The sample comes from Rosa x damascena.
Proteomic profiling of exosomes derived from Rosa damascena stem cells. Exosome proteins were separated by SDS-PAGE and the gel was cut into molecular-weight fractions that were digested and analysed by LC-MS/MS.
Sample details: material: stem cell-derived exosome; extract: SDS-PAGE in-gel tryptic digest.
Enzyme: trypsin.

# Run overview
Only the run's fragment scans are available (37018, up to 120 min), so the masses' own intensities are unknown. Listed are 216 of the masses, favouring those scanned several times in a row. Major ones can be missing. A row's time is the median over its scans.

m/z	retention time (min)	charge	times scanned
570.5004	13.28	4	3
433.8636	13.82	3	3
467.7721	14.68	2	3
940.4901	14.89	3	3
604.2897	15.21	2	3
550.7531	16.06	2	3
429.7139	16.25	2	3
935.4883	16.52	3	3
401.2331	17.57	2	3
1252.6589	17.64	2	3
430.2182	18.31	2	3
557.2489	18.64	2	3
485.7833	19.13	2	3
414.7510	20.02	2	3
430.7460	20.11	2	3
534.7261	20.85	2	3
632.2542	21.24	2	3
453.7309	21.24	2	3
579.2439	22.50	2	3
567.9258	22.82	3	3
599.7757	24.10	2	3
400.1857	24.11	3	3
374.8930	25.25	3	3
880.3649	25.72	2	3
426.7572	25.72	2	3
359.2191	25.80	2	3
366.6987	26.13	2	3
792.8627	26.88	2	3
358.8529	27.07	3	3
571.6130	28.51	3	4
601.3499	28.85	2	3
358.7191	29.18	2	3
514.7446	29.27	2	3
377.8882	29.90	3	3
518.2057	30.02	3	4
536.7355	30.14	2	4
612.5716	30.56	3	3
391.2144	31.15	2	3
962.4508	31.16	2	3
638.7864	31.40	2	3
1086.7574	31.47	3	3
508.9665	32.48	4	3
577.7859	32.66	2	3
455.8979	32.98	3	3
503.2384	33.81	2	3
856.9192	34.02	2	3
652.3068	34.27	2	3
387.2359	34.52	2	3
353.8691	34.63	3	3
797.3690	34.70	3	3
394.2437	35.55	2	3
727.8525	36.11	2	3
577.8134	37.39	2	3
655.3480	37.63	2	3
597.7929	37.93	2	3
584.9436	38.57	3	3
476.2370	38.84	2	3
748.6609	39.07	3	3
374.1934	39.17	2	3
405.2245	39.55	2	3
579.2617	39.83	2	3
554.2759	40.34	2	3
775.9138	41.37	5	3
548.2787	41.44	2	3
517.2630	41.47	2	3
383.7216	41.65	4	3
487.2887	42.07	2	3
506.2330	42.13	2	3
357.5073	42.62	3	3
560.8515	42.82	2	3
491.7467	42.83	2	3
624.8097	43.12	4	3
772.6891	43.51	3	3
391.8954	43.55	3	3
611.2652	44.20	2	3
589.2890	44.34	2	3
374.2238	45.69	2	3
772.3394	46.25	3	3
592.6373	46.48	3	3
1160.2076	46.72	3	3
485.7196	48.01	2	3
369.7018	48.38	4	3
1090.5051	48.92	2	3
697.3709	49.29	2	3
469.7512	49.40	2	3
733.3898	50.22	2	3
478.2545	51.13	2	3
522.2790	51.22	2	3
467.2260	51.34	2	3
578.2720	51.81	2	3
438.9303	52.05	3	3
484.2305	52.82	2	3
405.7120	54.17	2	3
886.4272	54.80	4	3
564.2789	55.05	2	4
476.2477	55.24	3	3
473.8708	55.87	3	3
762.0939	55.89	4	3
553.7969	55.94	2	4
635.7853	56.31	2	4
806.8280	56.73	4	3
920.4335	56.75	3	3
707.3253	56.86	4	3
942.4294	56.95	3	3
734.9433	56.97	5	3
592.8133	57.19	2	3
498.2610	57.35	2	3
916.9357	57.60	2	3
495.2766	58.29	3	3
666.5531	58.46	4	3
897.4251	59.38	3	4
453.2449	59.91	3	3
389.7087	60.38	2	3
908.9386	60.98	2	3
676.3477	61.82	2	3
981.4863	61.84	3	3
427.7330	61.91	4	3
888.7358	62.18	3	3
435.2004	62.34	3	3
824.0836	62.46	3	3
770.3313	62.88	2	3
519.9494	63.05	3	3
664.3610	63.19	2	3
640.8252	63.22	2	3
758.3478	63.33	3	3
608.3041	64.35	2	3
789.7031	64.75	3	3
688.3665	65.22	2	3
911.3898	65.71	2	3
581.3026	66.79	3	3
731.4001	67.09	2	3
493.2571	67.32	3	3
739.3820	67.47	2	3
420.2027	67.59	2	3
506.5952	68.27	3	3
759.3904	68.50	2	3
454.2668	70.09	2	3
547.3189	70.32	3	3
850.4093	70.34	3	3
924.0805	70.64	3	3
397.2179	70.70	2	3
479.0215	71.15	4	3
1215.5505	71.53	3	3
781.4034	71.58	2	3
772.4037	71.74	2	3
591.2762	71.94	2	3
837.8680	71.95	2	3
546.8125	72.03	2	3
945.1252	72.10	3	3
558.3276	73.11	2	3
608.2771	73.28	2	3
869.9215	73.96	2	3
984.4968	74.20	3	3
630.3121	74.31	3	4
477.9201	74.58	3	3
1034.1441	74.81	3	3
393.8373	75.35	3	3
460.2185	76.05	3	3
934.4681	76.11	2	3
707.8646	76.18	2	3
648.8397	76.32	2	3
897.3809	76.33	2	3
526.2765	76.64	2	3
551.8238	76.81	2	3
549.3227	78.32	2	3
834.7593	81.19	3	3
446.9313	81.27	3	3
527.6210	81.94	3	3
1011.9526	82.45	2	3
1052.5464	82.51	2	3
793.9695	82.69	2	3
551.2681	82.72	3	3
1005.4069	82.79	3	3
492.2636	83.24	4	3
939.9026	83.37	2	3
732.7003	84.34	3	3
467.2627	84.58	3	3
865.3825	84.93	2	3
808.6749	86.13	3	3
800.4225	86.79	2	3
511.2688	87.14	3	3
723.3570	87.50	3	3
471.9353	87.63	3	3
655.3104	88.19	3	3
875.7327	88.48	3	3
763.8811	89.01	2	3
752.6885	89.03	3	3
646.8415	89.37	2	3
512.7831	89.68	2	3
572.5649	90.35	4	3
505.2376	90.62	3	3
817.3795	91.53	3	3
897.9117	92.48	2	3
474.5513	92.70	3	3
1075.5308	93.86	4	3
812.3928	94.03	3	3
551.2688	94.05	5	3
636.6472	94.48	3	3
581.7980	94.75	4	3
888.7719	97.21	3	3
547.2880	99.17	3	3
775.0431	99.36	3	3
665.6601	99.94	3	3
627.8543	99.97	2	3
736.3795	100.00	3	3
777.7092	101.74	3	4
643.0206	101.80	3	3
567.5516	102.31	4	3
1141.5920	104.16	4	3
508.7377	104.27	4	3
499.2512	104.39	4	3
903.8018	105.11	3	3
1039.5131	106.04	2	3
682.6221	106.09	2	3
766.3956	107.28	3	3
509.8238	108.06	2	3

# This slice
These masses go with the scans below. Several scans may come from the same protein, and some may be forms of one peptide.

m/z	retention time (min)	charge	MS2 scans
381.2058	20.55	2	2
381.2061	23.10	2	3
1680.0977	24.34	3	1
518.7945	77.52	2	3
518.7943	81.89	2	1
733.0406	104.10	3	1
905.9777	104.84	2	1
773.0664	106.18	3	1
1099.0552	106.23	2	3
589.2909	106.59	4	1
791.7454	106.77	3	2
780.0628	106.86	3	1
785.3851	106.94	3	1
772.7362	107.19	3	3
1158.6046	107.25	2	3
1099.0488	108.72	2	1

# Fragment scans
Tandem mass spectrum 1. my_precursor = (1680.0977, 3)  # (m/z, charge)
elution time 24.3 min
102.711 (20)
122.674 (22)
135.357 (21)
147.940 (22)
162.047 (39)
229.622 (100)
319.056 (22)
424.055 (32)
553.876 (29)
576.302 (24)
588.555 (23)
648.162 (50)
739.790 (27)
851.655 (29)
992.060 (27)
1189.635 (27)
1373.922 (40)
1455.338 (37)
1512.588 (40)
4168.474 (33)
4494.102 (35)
Top hit: no confident match

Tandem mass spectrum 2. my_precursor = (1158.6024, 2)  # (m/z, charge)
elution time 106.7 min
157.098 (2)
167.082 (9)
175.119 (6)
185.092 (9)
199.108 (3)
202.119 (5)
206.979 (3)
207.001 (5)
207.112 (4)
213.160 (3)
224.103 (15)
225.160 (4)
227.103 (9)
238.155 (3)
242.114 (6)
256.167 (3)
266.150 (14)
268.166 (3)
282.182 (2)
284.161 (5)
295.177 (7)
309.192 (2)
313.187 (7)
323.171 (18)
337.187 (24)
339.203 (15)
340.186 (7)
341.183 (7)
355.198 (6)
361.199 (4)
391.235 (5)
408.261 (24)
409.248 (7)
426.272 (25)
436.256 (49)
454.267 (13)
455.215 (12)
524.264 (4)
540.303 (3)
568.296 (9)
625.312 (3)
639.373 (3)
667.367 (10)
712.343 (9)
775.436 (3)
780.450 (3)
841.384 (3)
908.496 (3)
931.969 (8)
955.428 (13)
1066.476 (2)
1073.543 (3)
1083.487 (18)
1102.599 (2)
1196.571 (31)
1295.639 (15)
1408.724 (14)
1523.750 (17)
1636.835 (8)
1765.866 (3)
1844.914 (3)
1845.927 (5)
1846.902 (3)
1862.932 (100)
Top hit: LGPSVPEIDLVLQNESTYWR, 0.99
Protein: Putative nepenthesin (RchiOBHm_Chr6g0291301, A0A2P6PW24, Rosa chinensis)
Peak annotations:
* 157.098 = PS-28 internal
* 167.082 = PS-18 internal
* 175.119 = y1
* 185.092 = PS internal
* 199.108 = PE-28 internal
* 213.160 = LV internal
* 224.103 = GPS-18 internal
* 227.103 = PE internal
* 242.114 = GPS internal
* 266.150 = PSV-18 internal
* 268.166 = b3
* 284.161 = PSV internal
* 337.187 = b4-18
* 340.186 = PEI internal
* 341.183 = GPSV internal
* 355.198 = b4
* 361.199 = y2
* 426.272 = a5
* 436.256 = b5-18
* 454.267 = b5
* 455.215 = PEID internal
* 524.264 = y3
* 568.296 = PEIDL internal
* 625.312 = y4
* 667.367 = PEIDLV internal
* 712.343 = y5
* 775.436 = b8-18
* 841.384 = y6
* 931.969 = y15(2+)
* 955.428 = y7
* 1073.543 = y18(2+)
* 1083.487 = y8
* 1196.571 = y9
* 1295.639 = y10
* 1408.724 = y11
* 1523.750 = y12
* 1636.835 = y13
* 1765.866 = y14
* 1844.914 = y15-18
* 1845.927 = y15-18 isotope
* 1862.932 = y15

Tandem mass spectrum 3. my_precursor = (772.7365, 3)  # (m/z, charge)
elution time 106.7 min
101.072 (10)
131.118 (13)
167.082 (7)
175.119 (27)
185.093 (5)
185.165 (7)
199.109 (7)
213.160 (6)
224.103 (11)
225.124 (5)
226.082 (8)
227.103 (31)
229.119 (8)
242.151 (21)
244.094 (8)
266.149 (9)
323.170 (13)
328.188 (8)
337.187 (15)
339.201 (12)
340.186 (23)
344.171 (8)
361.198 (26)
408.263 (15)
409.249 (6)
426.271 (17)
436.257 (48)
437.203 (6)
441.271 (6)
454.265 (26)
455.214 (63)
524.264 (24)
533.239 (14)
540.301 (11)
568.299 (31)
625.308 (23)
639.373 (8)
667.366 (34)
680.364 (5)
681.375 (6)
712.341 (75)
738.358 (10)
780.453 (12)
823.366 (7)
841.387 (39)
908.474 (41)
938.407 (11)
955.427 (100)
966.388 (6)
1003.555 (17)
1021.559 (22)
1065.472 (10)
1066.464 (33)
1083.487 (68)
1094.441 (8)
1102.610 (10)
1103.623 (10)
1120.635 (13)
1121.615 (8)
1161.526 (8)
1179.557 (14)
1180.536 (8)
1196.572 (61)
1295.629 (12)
The same neutral mass as scan 2, in a different charge state and at about the same time. Recurring here: that scan's y3, y4, y5, y6, y7, y8, y9 and y10.
Top hit: LGPSVPEIDLVLQNESTYWR, 0.99
Protein: Putative nepenthesin (RchiOBHm_Chr6g0291301, A0A2P6PW24, Rosa chinensis)
Peak annotations:
* 101.072 = imm. Q
* 167.082 = PS-18 internal
* 175.119 = y1
* 185.093 = PS internal
* 185.165 = LV-28 internal
* 199.109 = PE-28 internal
* 213.160 = LV internal
* 226.082 = NE-18 internal
* 227.103 = PE internal
* 229.119 = ID internal
* 242.151 = LQ internal
* 244.094 = NE internal
* 328.188 = DLV internal
* 337.187 = b4-18
* 340.186 = PEI internal
* 344.171 = y2-17
* 361.198 = y2
* 426.271 = a5
* 436.257 = b5-18
* 441.271 = IDLV internal
* 454.265 = b5
* 455.214 = PEID internal
* 524.264 = y3
* 533.239 = y8-18(2+)
* 568.299 = PEIDL internal
* 625.308 = y4
* 667.366 = PEIDLV internal
* 680.364 = b7
* 712.341 = y5
* 823.366 = y6-18
* 841.387 = y6
* 908.474 = b9
* 938.407 = y7-17
* 955.427 = y7
* 1003.555 = b10-18
* 1021.559 = b10
* 1065.472 = y8-18
* 1066.464 = y8-17
* 1083.487 = y8
* 1102.610 = b11-18
* 1103.623 = b11-18 isotope
* 1120.635 = b11
* 1179.557 = y9-17
* 1196.572 = y9
* 1295.629 = y10

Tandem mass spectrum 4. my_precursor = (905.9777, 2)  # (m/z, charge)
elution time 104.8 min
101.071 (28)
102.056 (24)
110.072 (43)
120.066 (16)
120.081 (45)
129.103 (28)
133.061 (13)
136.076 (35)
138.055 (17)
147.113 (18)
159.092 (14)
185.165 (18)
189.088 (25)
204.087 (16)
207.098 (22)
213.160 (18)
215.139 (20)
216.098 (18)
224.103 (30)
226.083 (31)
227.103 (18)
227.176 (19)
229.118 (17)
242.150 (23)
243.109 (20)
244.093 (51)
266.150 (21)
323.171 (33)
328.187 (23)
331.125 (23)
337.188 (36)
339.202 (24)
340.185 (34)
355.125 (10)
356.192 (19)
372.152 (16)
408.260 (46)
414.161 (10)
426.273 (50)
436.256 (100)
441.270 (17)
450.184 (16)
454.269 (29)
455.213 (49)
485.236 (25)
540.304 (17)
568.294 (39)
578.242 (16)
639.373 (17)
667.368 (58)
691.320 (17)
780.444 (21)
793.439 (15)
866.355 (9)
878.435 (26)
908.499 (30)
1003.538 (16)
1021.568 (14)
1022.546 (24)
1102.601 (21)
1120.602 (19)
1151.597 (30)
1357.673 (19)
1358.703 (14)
Against scan 3, this peptide measures about 505.25 Da lighter. Recurring here: scan 3's b5 and b10. Moved by the same mass: that scan's y4 to 120.066 (y1 here), y5 to 207.098 (y2 here), y7 to 450.184 (y4 here), y8 to 578.242 (y5 here), y9 to 691.320 (y6 here).
Top hit: LGPSVPEIDLVLQNEST, 0.99
Protein: Putative nepenthesin (RchiOBHm_Chr6g0291301, A0A2P6PW24, Rosa chinensis)
Peak annotations:
* 101.071 = imm. Q
* 102.056 = y1-18
* 120.066 = y1
* 189.088 = y2-18
* 207.098 = y2
* 328.187 = DLV internal
* 331.125 = NES internal
* 337.188 = b4-18
* 340.185 = PEI internal
* 356.192 = LQN internal
* 372.152 = QNE internal
* 426.273 = a5
* 436.256 = b5-18
* 441.270 = IDLV internal
* 450.184 = y4
* 454.269 = b5
* 455.213 = PEID internal
* 485.236 = LQNE internal
* 568.294 = PEIDL internal
* 578.242 = y5
* 667.368 = PEIDLV internal
* 691.320 = y6
* 793.439 = b8
* 1003.538 = b10-18
* 1021.568 = b10
* 1102.601 = b11-18
* 1357.673 = y12

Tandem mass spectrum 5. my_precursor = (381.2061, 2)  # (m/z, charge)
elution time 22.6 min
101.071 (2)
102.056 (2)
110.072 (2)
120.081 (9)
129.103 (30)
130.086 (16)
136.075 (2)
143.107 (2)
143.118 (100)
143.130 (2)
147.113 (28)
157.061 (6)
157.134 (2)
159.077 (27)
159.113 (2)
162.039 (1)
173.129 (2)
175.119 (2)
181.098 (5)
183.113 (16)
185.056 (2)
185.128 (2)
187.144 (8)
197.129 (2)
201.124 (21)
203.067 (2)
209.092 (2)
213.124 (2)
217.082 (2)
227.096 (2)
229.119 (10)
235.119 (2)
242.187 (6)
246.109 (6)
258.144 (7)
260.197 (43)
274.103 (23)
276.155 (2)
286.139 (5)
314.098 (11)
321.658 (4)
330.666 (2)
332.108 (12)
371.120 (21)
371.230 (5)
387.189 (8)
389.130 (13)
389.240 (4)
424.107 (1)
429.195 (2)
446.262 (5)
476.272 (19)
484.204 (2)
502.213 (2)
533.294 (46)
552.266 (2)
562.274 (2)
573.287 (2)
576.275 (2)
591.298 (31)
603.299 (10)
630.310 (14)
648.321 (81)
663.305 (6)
Top hit: EVGSELK, 0.95
Protein: ATP-dependent DNA helicase (RchiOBHm_Chr7g0213961, A0A2P6PB48, Rosa chinensis)
Peak annotations:
* 102.056 = a1
* 129.103 = y1-18
* 130.086 = y1-17
* 147.113 = y1
* 201.124 = a2
* 229.119 = b2
* 242.187 = y2-18
* 258.144 = a3
* 260.197 = y2
* 274.103 = GSE internal
* 286.139 = b3
* 371.230 = y3-18
* 387.189 = GSEL internal
* 389.240 = y3
* 476.272 = y4
* 484.204 = b5-18
* 502.213 = b5
* 533.294 = y5

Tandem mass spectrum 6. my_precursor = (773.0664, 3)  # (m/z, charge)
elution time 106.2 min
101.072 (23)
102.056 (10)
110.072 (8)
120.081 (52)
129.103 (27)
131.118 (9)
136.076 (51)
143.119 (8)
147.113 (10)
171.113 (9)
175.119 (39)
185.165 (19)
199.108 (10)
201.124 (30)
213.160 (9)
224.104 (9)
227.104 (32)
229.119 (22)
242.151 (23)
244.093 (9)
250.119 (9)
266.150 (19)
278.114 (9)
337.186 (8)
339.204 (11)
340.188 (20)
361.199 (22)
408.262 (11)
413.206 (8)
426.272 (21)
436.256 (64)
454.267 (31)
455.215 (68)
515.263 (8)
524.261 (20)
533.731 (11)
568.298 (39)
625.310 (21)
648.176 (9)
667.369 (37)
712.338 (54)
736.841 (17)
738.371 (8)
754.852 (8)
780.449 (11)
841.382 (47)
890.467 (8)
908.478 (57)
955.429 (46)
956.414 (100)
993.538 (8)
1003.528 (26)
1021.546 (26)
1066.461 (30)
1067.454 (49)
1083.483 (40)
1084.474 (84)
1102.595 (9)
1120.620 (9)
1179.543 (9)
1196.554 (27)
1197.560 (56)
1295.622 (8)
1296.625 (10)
Relative to scan 2, the neutral mass is about 0.99 Da heavier. Recurring here: that scan's b5, y1, y2, y3, y4, y5 and y6. Shifted by that mass: scan 2's y7 to 956.414, y8 to 1084.474, y9 to 1197.560, y10 to 1296.625.
Top hit: LGPSVPEIDLVLQN[Deamidated]ESTYWR, 0.80 / LGPSVPEIDLVLQ[Deamidated]NESTYWR, 0.10 / LGPSVPEIDLVLQNESTYWR as its M+1 isotope, 0.05
Protein: Putative nepenthesin (RchiOBHm_Chr6g0291301, A0A2P6PW24, Rosa chinensis)
Peak annotations under the best match:
* 101.072 = imm. Q
* 102.056 = imm. E
* 136.076 = imm. Y
* 143.119 = a2
* 171.113 = b2
* 175.119 = y1
* 185.165 = LV-28 internal
* 199.108 = PE-28 internal
* 201.124 = ID-28 internal
* 213.160 = LV internal
* 227.104 = PE internal
* 229.119 = ID internal
* 242.151 = LQ internal
* 244.093 = QN[Deamidated] internal
* 337.186 = b4-18
* 340.188 = PEI internal
* 361.199 = y2
* 413.206 = SVPE internal
* 426.272 = a5
* 436.256 = b5-18
* 454.267 = b5
* 455.215 = PEID internal
* 524.261 = y3
* 533.731 = y8-18(2+)
* 568.298 = PEIDL internal
* 625.310 = y4
* 667.369 = PEIDLV internal
* 712.338 = y5
* 841.382 = y6
* 890.467 = b9-18
* 908.478 = b9
* 956.414 = y7
* 1021.546 = b10
* 1066.461 = y8-18
* 1067.454 = y8-17
* 1084.474 = y8
* 1120.620 = b11
* 1179.543 = y9-18
* 1197.560 = y9
* 1296.625 = y10

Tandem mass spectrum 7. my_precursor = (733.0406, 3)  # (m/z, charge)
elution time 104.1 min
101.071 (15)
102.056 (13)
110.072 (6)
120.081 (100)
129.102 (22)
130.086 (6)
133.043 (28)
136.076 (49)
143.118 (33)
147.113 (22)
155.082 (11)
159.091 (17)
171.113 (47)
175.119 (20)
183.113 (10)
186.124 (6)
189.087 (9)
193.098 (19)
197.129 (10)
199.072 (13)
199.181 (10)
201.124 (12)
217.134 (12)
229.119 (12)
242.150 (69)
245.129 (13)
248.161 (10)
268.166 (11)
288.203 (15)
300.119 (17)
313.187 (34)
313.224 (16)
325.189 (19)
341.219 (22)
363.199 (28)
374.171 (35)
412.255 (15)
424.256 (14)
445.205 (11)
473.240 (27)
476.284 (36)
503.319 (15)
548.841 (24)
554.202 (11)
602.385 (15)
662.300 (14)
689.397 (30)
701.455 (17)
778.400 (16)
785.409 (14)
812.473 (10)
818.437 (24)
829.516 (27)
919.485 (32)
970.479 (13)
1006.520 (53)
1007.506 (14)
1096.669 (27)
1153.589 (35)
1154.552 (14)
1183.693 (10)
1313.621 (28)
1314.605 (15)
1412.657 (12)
Top hit: VAAVAPFEVC[Carbamidomethyl]FSTENVLSTR, 0.99
Protein: Putative nepenthesin (RchiOBHm_Chr6g0291301, A0A2P6PW24, Rosa chinensis)
Peak annotations:
* 102.056 = imm. E
* 120.081 = imm. F
* 133.043 = imm. C(cam)
* 143.118 = a2
* 171.113 = b2
* 175.119 = y1
* 183.113 = LS-18 internal
* 189.087 = ST internal
* 201.124 = LS internal
* 217.134 = PF-28 internal
* 229.119 = EV internal
* 242.150 = b3
* 245.129 = PF internal
* 268.166 = VAP internal
* 313.187 = AAVA internal
* 313.224 = a4
* 341.219 = b4
* 363.199 = y3
* 374.171 = PFE internal
* 412.255 = b5
* 445.205 = APFE internal
* 473.240 = PFEV internal
* 476.284 = y4
* 689.397 = y6
* 818.437 = y7
* 919.485 = y8
* 1006.520 = y9
* 1153.589 = y10
* 1313.621 = y11

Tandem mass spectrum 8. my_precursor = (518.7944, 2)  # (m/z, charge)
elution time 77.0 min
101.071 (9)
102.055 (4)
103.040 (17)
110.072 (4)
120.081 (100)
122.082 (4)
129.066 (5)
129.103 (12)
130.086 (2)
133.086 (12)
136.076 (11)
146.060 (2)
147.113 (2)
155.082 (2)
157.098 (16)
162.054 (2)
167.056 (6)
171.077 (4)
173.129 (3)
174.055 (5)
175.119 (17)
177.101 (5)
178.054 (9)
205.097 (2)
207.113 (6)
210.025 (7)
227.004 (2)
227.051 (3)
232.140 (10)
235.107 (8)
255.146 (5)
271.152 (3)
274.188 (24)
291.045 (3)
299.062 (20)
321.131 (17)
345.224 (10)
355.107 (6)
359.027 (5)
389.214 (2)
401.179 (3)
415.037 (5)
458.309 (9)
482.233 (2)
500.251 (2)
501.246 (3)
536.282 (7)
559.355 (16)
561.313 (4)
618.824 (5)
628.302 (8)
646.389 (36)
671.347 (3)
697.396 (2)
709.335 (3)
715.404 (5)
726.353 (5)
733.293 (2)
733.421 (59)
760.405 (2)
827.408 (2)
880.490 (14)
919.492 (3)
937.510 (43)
Top hit: VGFSSTLLGR, 0.99
Protein: Putative nepenthesin (RchiOBHm_Chr6g0291301, A0A2P6PW24, Rosa chinensis)
Peak annotations:
* 120.081 = imm. F
* 129.103 = a2
* 157.098 = b2
* 175.119 = y1
* 177.101 = GF-28 internal
* 205.097 = GF internal
* 207.113 = FS-28 internal
* 232.140 = y2
* 235.107 = FS internal
* 345.224 = y3
* 458.309 = y4
* 559.355 = y5
* 646.389 = y6
* 715.404 = y7-18
* 733.421 = y7
* 880.490 = y8
* 919.492 = y9-18
* 937.510 = y9

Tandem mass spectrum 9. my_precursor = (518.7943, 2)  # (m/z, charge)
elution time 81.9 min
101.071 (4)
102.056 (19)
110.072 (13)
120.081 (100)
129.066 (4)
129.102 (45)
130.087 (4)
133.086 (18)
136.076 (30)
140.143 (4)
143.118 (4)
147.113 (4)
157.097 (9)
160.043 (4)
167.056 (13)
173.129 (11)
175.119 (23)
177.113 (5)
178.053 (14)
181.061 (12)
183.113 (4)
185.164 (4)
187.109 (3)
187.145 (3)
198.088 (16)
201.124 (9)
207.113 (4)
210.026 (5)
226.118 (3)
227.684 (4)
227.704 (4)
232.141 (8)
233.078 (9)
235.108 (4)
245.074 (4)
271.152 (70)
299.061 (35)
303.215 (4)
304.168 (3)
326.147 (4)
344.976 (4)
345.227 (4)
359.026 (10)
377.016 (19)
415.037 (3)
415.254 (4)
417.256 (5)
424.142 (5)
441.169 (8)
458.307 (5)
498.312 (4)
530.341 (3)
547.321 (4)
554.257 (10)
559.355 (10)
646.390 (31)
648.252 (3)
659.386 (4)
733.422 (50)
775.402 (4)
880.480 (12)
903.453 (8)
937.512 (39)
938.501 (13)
Same precursor as scan 8, but 5 min later. Shared peaks include scan 8's y1, y2, y3, y4, y5, y6, y7 and y9.
Top hit: VGFSSTLLGR, 0.99
Protein: Putative nepenthesin (RchiOBHm_Chr6g0291301, A0A2P6PW24, Rosa chinensis)
Peak annotations:
* 120.081 = imm. F
* 129.102 = a2
* 157.097 = b2
* 175.119 = y1
* 207.113 = FS-28 internal
* 232.141 = y2
* 235.108 = FS internal
* 304.168 = b3
* 345.227 = y3
* 415.254 = STLL internal
* 458.307 = y4
* 559.355 = y5
* 646.390 = y6
* 733.422 = y7
* 937.512 = y9

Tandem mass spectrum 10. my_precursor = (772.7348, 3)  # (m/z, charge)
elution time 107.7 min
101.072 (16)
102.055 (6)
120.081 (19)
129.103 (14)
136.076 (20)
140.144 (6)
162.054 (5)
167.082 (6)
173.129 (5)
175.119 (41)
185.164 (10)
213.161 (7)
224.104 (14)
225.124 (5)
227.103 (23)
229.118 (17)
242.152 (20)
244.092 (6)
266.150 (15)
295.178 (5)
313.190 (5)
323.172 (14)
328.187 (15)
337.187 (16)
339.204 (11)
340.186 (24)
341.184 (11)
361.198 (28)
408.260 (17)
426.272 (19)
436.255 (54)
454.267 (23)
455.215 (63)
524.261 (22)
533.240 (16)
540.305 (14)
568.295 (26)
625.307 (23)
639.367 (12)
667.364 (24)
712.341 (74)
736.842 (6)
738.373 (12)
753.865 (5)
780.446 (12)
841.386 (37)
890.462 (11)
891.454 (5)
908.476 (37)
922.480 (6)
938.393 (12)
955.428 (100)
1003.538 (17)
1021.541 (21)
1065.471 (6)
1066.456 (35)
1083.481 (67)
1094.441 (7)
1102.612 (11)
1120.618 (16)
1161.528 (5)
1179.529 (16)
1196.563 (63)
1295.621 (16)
Same precursor as scan 3. The peaks in common include scan 3's y3, y4, y5, y6, y7, y8, y9 and y10.
Top hit: LGPSVPEIDLVLQNESTYWR, 0.99
Protein: Putative nepenthesin (RchiOBHm_Chr6g0291301, A0A2P6PW24, Rosa chinensis)
Peak annotations:
* 101.072 = imm. Q
* 102.055 = imm. E
* 136.076 = imm. Y
* 175.119 = y1
* 185.164 = LV-28 internal
* 213.161 = LV internal
* 227.103 = PE internal
* 229.118 = ID internal
* 242.152 = LQ internal
* 244.092 = NE internal
* 328.187 = DLV internal
* 337.187 = b4-18
* 340.186 = PEI internal
* 341.184 = GPSV internal
* 361.198 = y2
* 426.272 = a5
* 436.255 = b5-18
* 454.267 = b5
* 455.215 = PEID internal
* 524.261 = y3
* 533.240 = y8-18(2+)
* 568.295 = PEIDL internal
* 625.307 = y4
* 667.364 = PEIDLV internal
* 712.341 = y5
* 753.865 = y12-17(2+)
* 841.386 = y6
* 890.462 = b9-18
* 908.476 = b9
* 938.393 = y7-17
* 955.428 = y7
* 1003.538 = b10-18
* 1021.541 = b10
* 1065.471 = y8-18
* 1066.456 = y8-17
* 1083.481 = y8
* 1102.612 = b11-18
* 1120.618 = b11
* 1179.529 = y9-17
* 1196.563 = y9
* 1295.621 = y10

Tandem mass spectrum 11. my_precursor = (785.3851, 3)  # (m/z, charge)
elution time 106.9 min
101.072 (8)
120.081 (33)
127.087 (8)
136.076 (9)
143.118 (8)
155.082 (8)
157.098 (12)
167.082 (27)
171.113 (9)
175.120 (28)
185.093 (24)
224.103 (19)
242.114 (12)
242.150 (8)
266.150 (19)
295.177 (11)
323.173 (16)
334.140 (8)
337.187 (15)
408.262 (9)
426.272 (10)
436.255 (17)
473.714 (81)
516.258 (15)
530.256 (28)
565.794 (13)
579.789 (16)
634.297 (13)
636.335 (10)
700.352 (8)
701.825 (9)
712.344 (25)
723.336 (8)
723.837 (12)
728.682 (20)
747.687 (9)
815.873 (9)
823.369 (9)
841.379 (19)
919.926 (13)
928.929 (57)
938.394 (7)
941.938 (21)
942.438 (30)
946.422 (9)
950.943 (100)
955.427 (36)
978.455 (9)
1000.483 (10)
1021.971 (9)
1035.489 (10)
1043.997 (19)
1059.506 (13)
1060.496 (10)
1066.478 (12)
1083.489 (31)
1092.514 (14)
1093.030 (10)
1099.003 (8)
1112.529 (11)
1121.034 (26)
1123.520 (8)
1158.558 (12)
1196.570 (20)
Against scan 2, this peptide measures about 37.94 Da heavier. Recurring here: scan 2's y1, y5, y6, y7, y8 and y9. Moved by the same mass, divided by the ion's charge: that scan's y15(2+) to 950.943, y18(2+) to 1092.514.
Top hit: LGPSVPEIDLVLQNESTYWR with a calcium ion in place of two protons (+37.947 Da); the site is not settled, 0.90
Protein: Putative nepenthesin (RchiOBHm_Chr6g0291301, A0A2P6PW24, Rosa chinensis)
Peak annotations:
* 101.072 = imm. Q
* 127.087 = GP-28 internal
* 136.076 = imm. Y
* 143.118 = a2
* 155.082 = GP internal
* 157.098 = PS-28 internal
* 167.082 = PS-18 internal
* 171.113 = b2
* 175.120 = y1
* 185.093 = PS internal
* 224.103 = GPS-18 internal
* 242.114 = GPS internal
* 242.150 = LQ internal
* 337.187 = b4-18
* 436.255 = b5-18
* 712.344 = y5
* 728.682 = y18(3+)
* 747.687 = y19(3+)
* 823.369 = y6-18
* 841.379 = y6
* 938.394 = y7-17
* 941.938 = y15-18(2+)
* 942.438 = y15-17(2+)
* 946.422 = b9
* 950.943 = y15(2+)
* 955.427 = y7
* 1000.483 = y16(2+)
* 1035.489 = y17-17(2+)
* 1043.997 = y17(2+)
* 1059.506 = b10
* 1083.489 = y8
* 1092.514 = y18(2+)
* 1112.529 = y19-17(2+)
* 1121.034 = y19(2+)
* 1196.570 = y9

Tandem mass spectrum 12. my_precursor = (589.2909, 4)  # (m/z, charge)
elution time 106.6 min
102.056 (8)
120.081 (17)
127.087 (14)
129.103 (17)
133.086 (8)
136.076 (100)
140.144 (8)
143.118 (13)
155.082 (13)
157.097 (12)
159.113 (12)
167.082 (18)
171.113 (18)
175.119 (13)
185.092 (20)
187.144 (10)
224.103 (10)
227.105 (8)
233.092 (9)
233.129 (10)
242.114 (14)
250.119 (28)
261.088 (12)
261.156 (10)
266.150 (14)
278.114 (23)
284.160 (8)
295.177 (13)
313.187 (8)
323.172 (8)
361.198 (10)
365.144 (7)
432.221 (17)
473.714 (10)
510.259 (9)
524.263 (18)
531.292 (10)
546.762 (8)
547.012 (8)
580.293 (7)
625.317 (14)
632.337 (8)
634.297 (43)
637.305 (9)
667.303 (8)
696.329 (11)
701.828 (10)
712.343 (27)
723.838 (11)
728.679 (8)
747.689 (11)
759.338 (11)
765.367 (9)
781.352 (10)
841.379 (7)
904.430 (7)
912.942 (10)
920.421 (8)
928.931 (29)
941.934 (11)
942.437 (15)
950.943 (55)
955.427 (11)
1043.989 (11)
Top hit: no reliable match

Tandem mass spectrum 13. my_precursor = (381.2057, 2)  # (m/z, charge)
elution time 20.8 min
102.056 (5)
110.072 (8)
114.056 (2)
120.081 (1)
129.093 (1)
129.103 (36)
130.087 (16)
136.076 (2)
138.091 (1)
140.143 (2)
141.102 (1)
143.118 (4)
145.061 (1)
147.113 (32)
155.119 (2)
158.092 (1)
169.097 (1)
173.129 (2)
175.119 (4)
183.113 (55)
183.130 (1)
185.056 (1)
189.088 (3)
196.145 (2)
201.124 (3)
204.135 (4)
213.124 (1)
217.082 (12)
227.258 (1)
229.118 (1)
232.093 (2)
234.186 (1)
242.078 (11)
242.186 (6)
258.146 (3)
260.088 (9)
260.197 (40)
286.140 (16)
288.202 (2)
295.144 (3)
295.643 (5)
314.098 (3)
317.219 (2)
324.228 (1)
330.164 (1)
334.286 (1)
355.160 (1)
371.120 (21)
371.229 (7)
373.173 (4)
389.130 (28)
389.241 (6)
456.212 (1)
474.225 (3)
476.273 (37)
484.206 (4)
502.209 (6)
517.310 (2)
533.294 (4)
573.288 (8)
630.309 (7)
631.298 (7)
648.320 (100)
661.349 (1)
Same precursor as scan 5, but 2 min earlier. The peaks in common include that scan's b2, b3, y1, y2, y3, y4 and y5.
Top hit: EVGSELK, 0.99
Protein: ATP-dependent DNA helicase (RchiOBHm_Chr7g0213961, A0A2P6PB48, Rosa chinensis)
Peak annotations:
* 102.056 = a1
* 129.103 = y1-18
* 130.087 = y1-17
* 147.113 = y1
* 201.124 = a2
* 229.118 = b2
* 242.186 = y2-18
* 258.146 = a3
* 260.197 = y2
* 286.140 = b3
* 330.164 = SEL internal
* 355.160 = b4-18
* 371.229 = y3-18
* 373.173 = b4
* 389.241 = y3
* 476.273 = y4
* 484.206 = b5-18
* 533.294 = y5

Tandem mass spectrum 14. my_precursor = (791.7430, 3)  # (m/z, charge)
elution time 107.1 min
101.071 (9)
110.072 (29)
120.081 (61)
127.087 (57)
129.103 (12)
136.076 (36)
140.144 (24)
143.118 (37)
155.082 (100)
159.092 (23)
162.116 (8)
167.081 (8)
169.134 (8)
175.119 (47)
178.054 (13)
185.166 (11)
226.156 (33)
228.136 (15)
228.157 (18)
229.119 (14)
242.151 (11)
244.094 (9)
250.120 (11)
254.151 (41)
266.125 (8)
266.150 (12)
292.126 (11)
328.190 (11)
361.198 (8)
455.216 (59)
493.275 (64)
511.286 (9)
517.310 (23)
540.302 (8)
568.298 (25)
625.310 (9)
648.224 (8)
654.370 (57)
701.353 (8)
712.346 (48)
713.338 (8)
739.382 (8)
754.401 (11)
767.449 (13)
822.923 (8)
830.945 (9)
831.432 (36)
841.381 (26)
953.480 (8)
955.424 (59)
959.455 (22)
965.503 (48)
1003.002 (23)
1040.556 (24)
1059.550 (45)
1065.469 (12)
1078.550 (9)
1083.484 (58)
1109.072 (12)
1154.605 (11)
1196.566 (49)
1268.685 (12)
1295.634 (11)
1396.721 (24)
Compared with scan 2, the neutral mass is about 57.02 Da heavier. Shared peaks include that scan's y2, y4, y5, y6, y7, y8, y9 and y10. Moved by the same mass: scan 2's b5 to 511.286.
Top hit: [Carbamidomethyl]-LGPSVPEIDLVLQNESTYWR, 0.70 / something else, 0.30
Protein: Putative nepenthesin (RchiOBHm_Chr6g0291301, A0A2P6PW24, Rosa chinensis), if the peptide is right
Peak annotations:
* 101.071 = imm. Q
* 136.076 = imm. Y
* 143.118 = a1
* 159.092 = imm. W
* 175.119 = y1
* 228.136 = b2
* 361.198 = y2
* 455.216 = PEID internal
* 493.275 = b5-18
* 511.286 = b5
* 568.298 = PEIDL internal
* 625.310 = y4
* 712.346 = y5
* 841.381 = y6
* 955.424 = y7
* 965.503 = b9
* 1065.469 = y8-18
* 1083.484 = y8
* 1196.566 = y9
* 1295.634 = y10

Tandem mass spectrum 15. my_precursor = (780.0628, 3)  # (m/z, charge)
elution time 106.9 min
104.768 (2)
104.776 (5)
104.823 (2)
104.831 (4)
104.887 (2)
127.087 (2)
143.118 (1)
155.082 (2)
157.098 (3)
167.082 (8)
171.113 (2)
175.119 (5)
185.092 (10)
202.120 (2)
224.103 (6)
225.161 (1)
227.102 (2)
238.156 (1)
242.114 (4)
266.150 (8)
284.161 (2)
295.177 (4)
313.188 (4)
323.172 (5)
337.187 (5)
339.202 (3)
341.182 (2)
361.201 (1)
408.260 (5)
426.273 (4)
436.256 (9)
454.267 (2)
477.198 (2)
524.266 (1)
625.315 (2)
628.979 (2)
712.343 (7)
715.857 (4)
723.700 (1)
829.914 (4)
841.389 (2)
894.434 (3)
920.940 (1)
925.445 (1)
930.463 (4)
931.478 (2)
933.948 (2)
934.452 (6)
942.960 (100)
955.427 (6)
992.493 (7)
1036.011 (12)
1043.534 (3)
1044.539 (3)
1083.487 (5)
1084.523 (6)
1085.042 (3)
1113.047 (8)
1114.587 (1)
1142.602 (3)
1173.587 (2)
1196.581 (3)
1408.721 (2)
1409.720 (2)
Compared with scan 2, this peptide measures about 21.98 Da heavier. Shared peaks include that scan's y3, y4, y5, y6, y7, y8, y9 and y11. Shifted by that mass, divided by the ion's charge: that scan's y15(2+) to 942.960, y18(2+) to 1084.523.
Top hit: LGPSVPEIDLVLQNESTYWR with a sodium ion in place of a proton (+21.982 Da); the site is not settled, 0.90
Protein: Putative nepenthesin (RchiOBHm_Chr6g0291301, A0A2P6PW24, Rosa chinensis)
Peak annotations:
* 127.087 = GP-28 internal
* 143.118 = a2
* 155.082 = GP internal
* 157.098 = PS-28 internal
* 167.082 = PS-18 internal
* 171.113 = b2
* 175.119 = y1
* 185.092 = PS internal
* 224.103 = GPS-18 internal
* 227.102 = PE internal
* 242.114 = GPS internal
* 266.150 = PSV-18 internal
* 284.161 = PSV internal
* 337.187 = b4-18
* 341.182 = GPSV internal
* 361.201 = y2
* 426.273 = a5
* 436.256 = b5-18
* 454.267 = b5
* 477.198 = PEID[Cation:Na] internal
* 524.266 = y3
* 625.315 = y4
* 712.343 = y5
* 829.914 = y13(2+)
* 841.389 = y6
* 894.434 = y14(2+)
* 930.463 = b9
* 933.948 = y15-18(2+)
* 934.452 = y15-17(2+)
* 942.960 = y15(2+)
* 955.427 = y7
* 992.493 = y16(2+)
* 1036.011 = y17(2+)
* 1043.534 = b10
* 1044.539 = b10 isotope
* 1083.487 = y8
* 1084.523 = y18(2+)
* 1113.047 = y19(2+)
* 1142.602 = b11
* 1196.581 = y9
* 1408.721 = y11
* 1409.720 = y11 isotope

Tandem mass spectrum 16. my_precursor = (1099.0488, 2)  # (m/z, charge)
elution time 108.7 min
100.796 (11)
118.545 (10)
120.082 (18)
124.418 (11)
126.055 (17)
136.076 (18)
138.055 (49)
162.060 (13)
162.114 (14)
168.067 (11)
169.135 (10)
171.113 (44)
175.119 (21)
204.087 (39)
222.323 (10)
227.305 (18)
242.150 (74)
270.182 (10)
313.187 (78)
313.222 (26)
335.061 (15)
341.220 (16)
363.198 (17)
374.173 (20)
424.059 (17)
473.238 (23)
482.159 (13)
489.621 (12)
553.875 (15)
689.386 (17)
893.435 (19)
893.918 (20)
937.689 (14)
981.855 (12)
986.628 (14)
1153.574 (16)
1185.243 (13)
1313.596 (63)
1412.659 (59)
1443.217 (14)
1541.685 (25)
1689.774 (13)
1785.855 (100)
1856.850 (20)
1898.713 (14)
Same neutral mass as scan 7, at another charge, but 5 min later. Shared peaks include scan 7's b2, b3, b4, y1, y3, y6, y10 and y11.
Top hit: VAAVAPFEVC[Carbamidomethyl]FSTENVLSTR, 0.99
Protein: Putative nepenthesin (RchiOBHm_Chr6g0291301, A0A2P6PW24, Rosa chinensis)
Peak annotations:
* 120.082 = imm. F
* 171.113 = b2
* 175.119 = y1
* 242.150 = b3
* 313.187 = AAVA internal
* 313.222 = a4
* 341.220 = b4
* 363.198 = y3
* 374.173 = PFE internal
* 473.238 = PFEV internal
* 689.386 = y6
* 893.435 = y15(2+)
* 1153.574 = y10
* 1313.596 = y11
* 1412.659 = y12
* 1785.855 = y15
* 1856.850 = y16

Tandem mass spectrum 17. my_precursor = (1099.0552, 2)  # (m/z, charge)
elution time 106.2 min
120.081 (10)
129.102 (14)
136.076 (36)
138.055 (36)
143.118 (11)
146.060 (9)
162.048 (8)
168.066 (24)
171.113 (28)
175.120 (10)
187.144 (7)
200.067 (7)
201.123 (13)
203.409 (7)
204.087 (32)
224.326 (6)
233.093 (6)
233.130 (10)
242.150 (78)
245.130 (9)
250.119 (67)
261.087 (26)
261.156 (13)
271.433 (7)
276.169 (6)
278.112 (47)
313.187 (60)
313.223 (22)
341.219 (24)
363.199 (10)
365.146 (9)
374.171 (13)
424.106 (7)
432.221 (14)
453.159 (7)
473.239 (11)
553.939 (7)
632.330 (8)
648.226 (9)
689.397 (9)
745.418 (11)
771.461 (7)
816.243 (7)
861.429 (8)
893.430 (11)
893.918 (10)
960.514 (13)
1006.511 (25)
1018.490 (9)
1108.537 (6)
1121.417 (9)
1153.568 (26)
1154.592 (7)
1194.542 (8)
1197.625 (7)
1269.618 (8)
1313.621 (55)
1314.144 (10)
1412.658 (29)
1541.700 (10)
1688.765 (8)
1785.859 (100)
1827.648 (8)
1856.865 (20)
The same neutral mass as scan 7, at another charge, but 2 min later. Recurring here: scan 7's b3, b4, y1, y3, y6, y9, y10 and y11.
Top hit: VAAVAPFEVC[Carbamidomethyl]FSTENVLSTR, 0.99
Protein: Putative nepenthesin (RchiOBHm_Chr6g0291301, A0A2P6PW24, Rosa chinensis)
Peak annotations:
* 120.081 = imm. F
* 143.118 = a2
* 171.113 = b2
* 175.120 = y1
* 201.123 = LS internal
* 242.150 = b3
* 245.130 = PF internal
* 276.169 = y2
* 313.187 = AAVA internal
* 313.223 = a4
* 341.219 = b4
* 363.199 = y3
* 374.171 = PFE internal
* 473.239 = PFEV internal
* 689.397 = y6
* 893.430 = y15(2+)
* 1006.511 = y9
* 1153.568 = y10
* 1313.621 = y11
* 1412.658 = y12
* 1541.700 = y13
* 1688.765 = y14
* 1785.859 = y15
* 1856.865 = y16

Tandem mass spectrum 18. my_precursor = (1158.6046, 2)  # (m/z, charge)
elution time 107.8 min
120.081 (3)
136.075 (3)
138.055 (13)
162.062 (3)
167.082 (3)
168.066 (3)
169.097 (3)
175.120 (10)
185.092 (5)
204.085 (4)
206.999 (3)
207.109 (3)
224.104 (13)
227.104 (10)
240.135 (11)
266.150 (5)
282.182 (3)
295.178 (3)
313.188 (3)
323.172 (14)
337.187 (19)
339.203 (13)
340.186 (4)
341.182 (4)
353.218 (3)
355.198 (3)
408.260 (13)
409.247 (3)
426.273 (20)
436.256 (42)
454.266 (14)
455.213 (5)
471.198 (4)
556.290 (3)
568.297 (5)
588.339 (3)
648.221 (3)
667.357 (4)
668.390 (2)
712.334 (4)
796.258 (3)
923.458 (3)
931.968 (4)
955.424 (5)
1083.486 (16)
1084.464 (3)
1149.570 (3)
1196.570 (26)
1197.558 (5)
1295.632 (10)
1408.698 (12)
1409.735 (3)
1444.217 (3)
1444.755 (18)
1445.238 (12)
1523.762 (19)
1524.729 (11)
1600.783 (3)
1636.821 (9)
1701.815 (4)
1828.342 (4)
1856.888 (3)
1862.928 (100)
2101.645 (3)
The same precursor as scan 2. Recurring here: scan 2's y8, y9, y10, y11, y12, y13, y15 and y15(2+).
Top hit: LGPSVPEIDLVLQNESTYWR, 0.99
Protein: Putative nepenthesin (RchiOBHm_Chr6g0291301, A0A2P6PW24, Rosa chinensis)
Peak annotations:
* 136.075 = imm. Y
* 167.082 = PS-18 internal
* 175.120 = y1
* 185.092 = PS internal
* 227.104 = PE internal
* 337.187 = b4-18
* 340.186 = PEI internal
* 341.182 = GPSV internal
* 355.198 = b4
* 426.273 = a5
* 436.256 = b5-18
* 454.266 = b5
* 455.213 = PEID internal
* 568.297 = PEIDL internal
* 712.334 = y5
* 923.458 = y15-17(2+)
* 931.968 = y15(2+)
* 955.424 = y7
* 1083.486 = y8
* 1196.570 = y9
* 1295.632 = y10
* 1408.698 = y11
* 1523.762 = y12
* 1636.821 = y13
* 1862.928 = y15

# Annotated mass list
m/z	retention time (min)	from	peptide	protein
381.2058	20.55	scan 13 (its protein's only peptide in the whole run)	EVGSELK	ATP-dependent DNA helicase (A0A2P6PB48) (rests on one peptide)
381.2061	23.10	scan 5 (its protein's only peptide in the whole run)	EVGSELK	ATP-dependent DNA helicase (A0A2P6PB48) (rests on one peptide)
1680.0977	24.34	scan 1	unassigned	-
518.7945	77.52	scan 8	VGFSSTLLGR	Putative nepenthesin (A0A2P6PW24)
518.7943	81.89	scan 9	VGFSSTLLGR	Putative nepenthesin (A0A2P6PW24)
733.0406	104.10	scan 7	VAAVAPFEVC[Carbamidomethyl]FSTENVLSTR	Putative nepenthesin (A0A2P6PW24)
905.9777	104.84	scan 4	LGPSVPEIDLVLQNEST	Putative nepenthesin (A0A2P6PW24)
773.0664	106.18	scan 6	LGPSVPEIDLVLQN[Deamidated]ESTYWR (modification uncertain)	Putative nepenthesin (A0A2P6PW24)
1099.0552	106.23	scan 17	VAAVAPFEVC[Carbamidomethyl]FSTENVLSTR	Putative nepenthesin (A0A2P6PW24)
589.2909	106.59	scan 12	unassigned	-
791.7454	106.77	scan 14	[Carbamidomethyl]-LGPSVPEIDLVLQNESTYWR (uncertain)	Putative nepenthesin (A0A2P6PW24), if the peptide is right
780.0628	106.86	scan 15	LGPSVPEIDLVLQNESTYWR plus a sodium ion in place of a proton (+21.982 Da), site not determined	Putative nepenthesin (A0A2P6PW24)
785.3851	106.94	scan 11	LGPSVPEIDLVLQNESTYWR and a calcium ion in place of two protons (+37.947 Da), position not fixed by the fragments	Putative nepenthesin (A0A2P6PW24)
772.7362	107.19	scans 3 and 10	LGPSVPEIDLVLQNESTYWR	Putative nepenthesin (A0A2P6PW24)
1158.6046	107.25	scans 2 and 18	LGPSVPEIDLVLQNESTYWR	Putative nepenthesin (A0A2P6PW24)
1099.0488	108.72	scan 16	VAAVAPFEVC[Carbamidomethyl]FSTENVLSTR	Putative nepenthesin (A0A2P6PW24)

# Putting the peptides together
- Scans 2, 3, 4, 6, 7, 8, 9, 10, 11, 15, 16, 17 and 18: 4 peptides of Putative nepenthesin (RchiOBHm_Chr6g0291301, A0A2P6PW24, Rosa chinensis). These scans cover residues 327-366 and 417-426 of its 439 residues. Scan 14 may belong here too.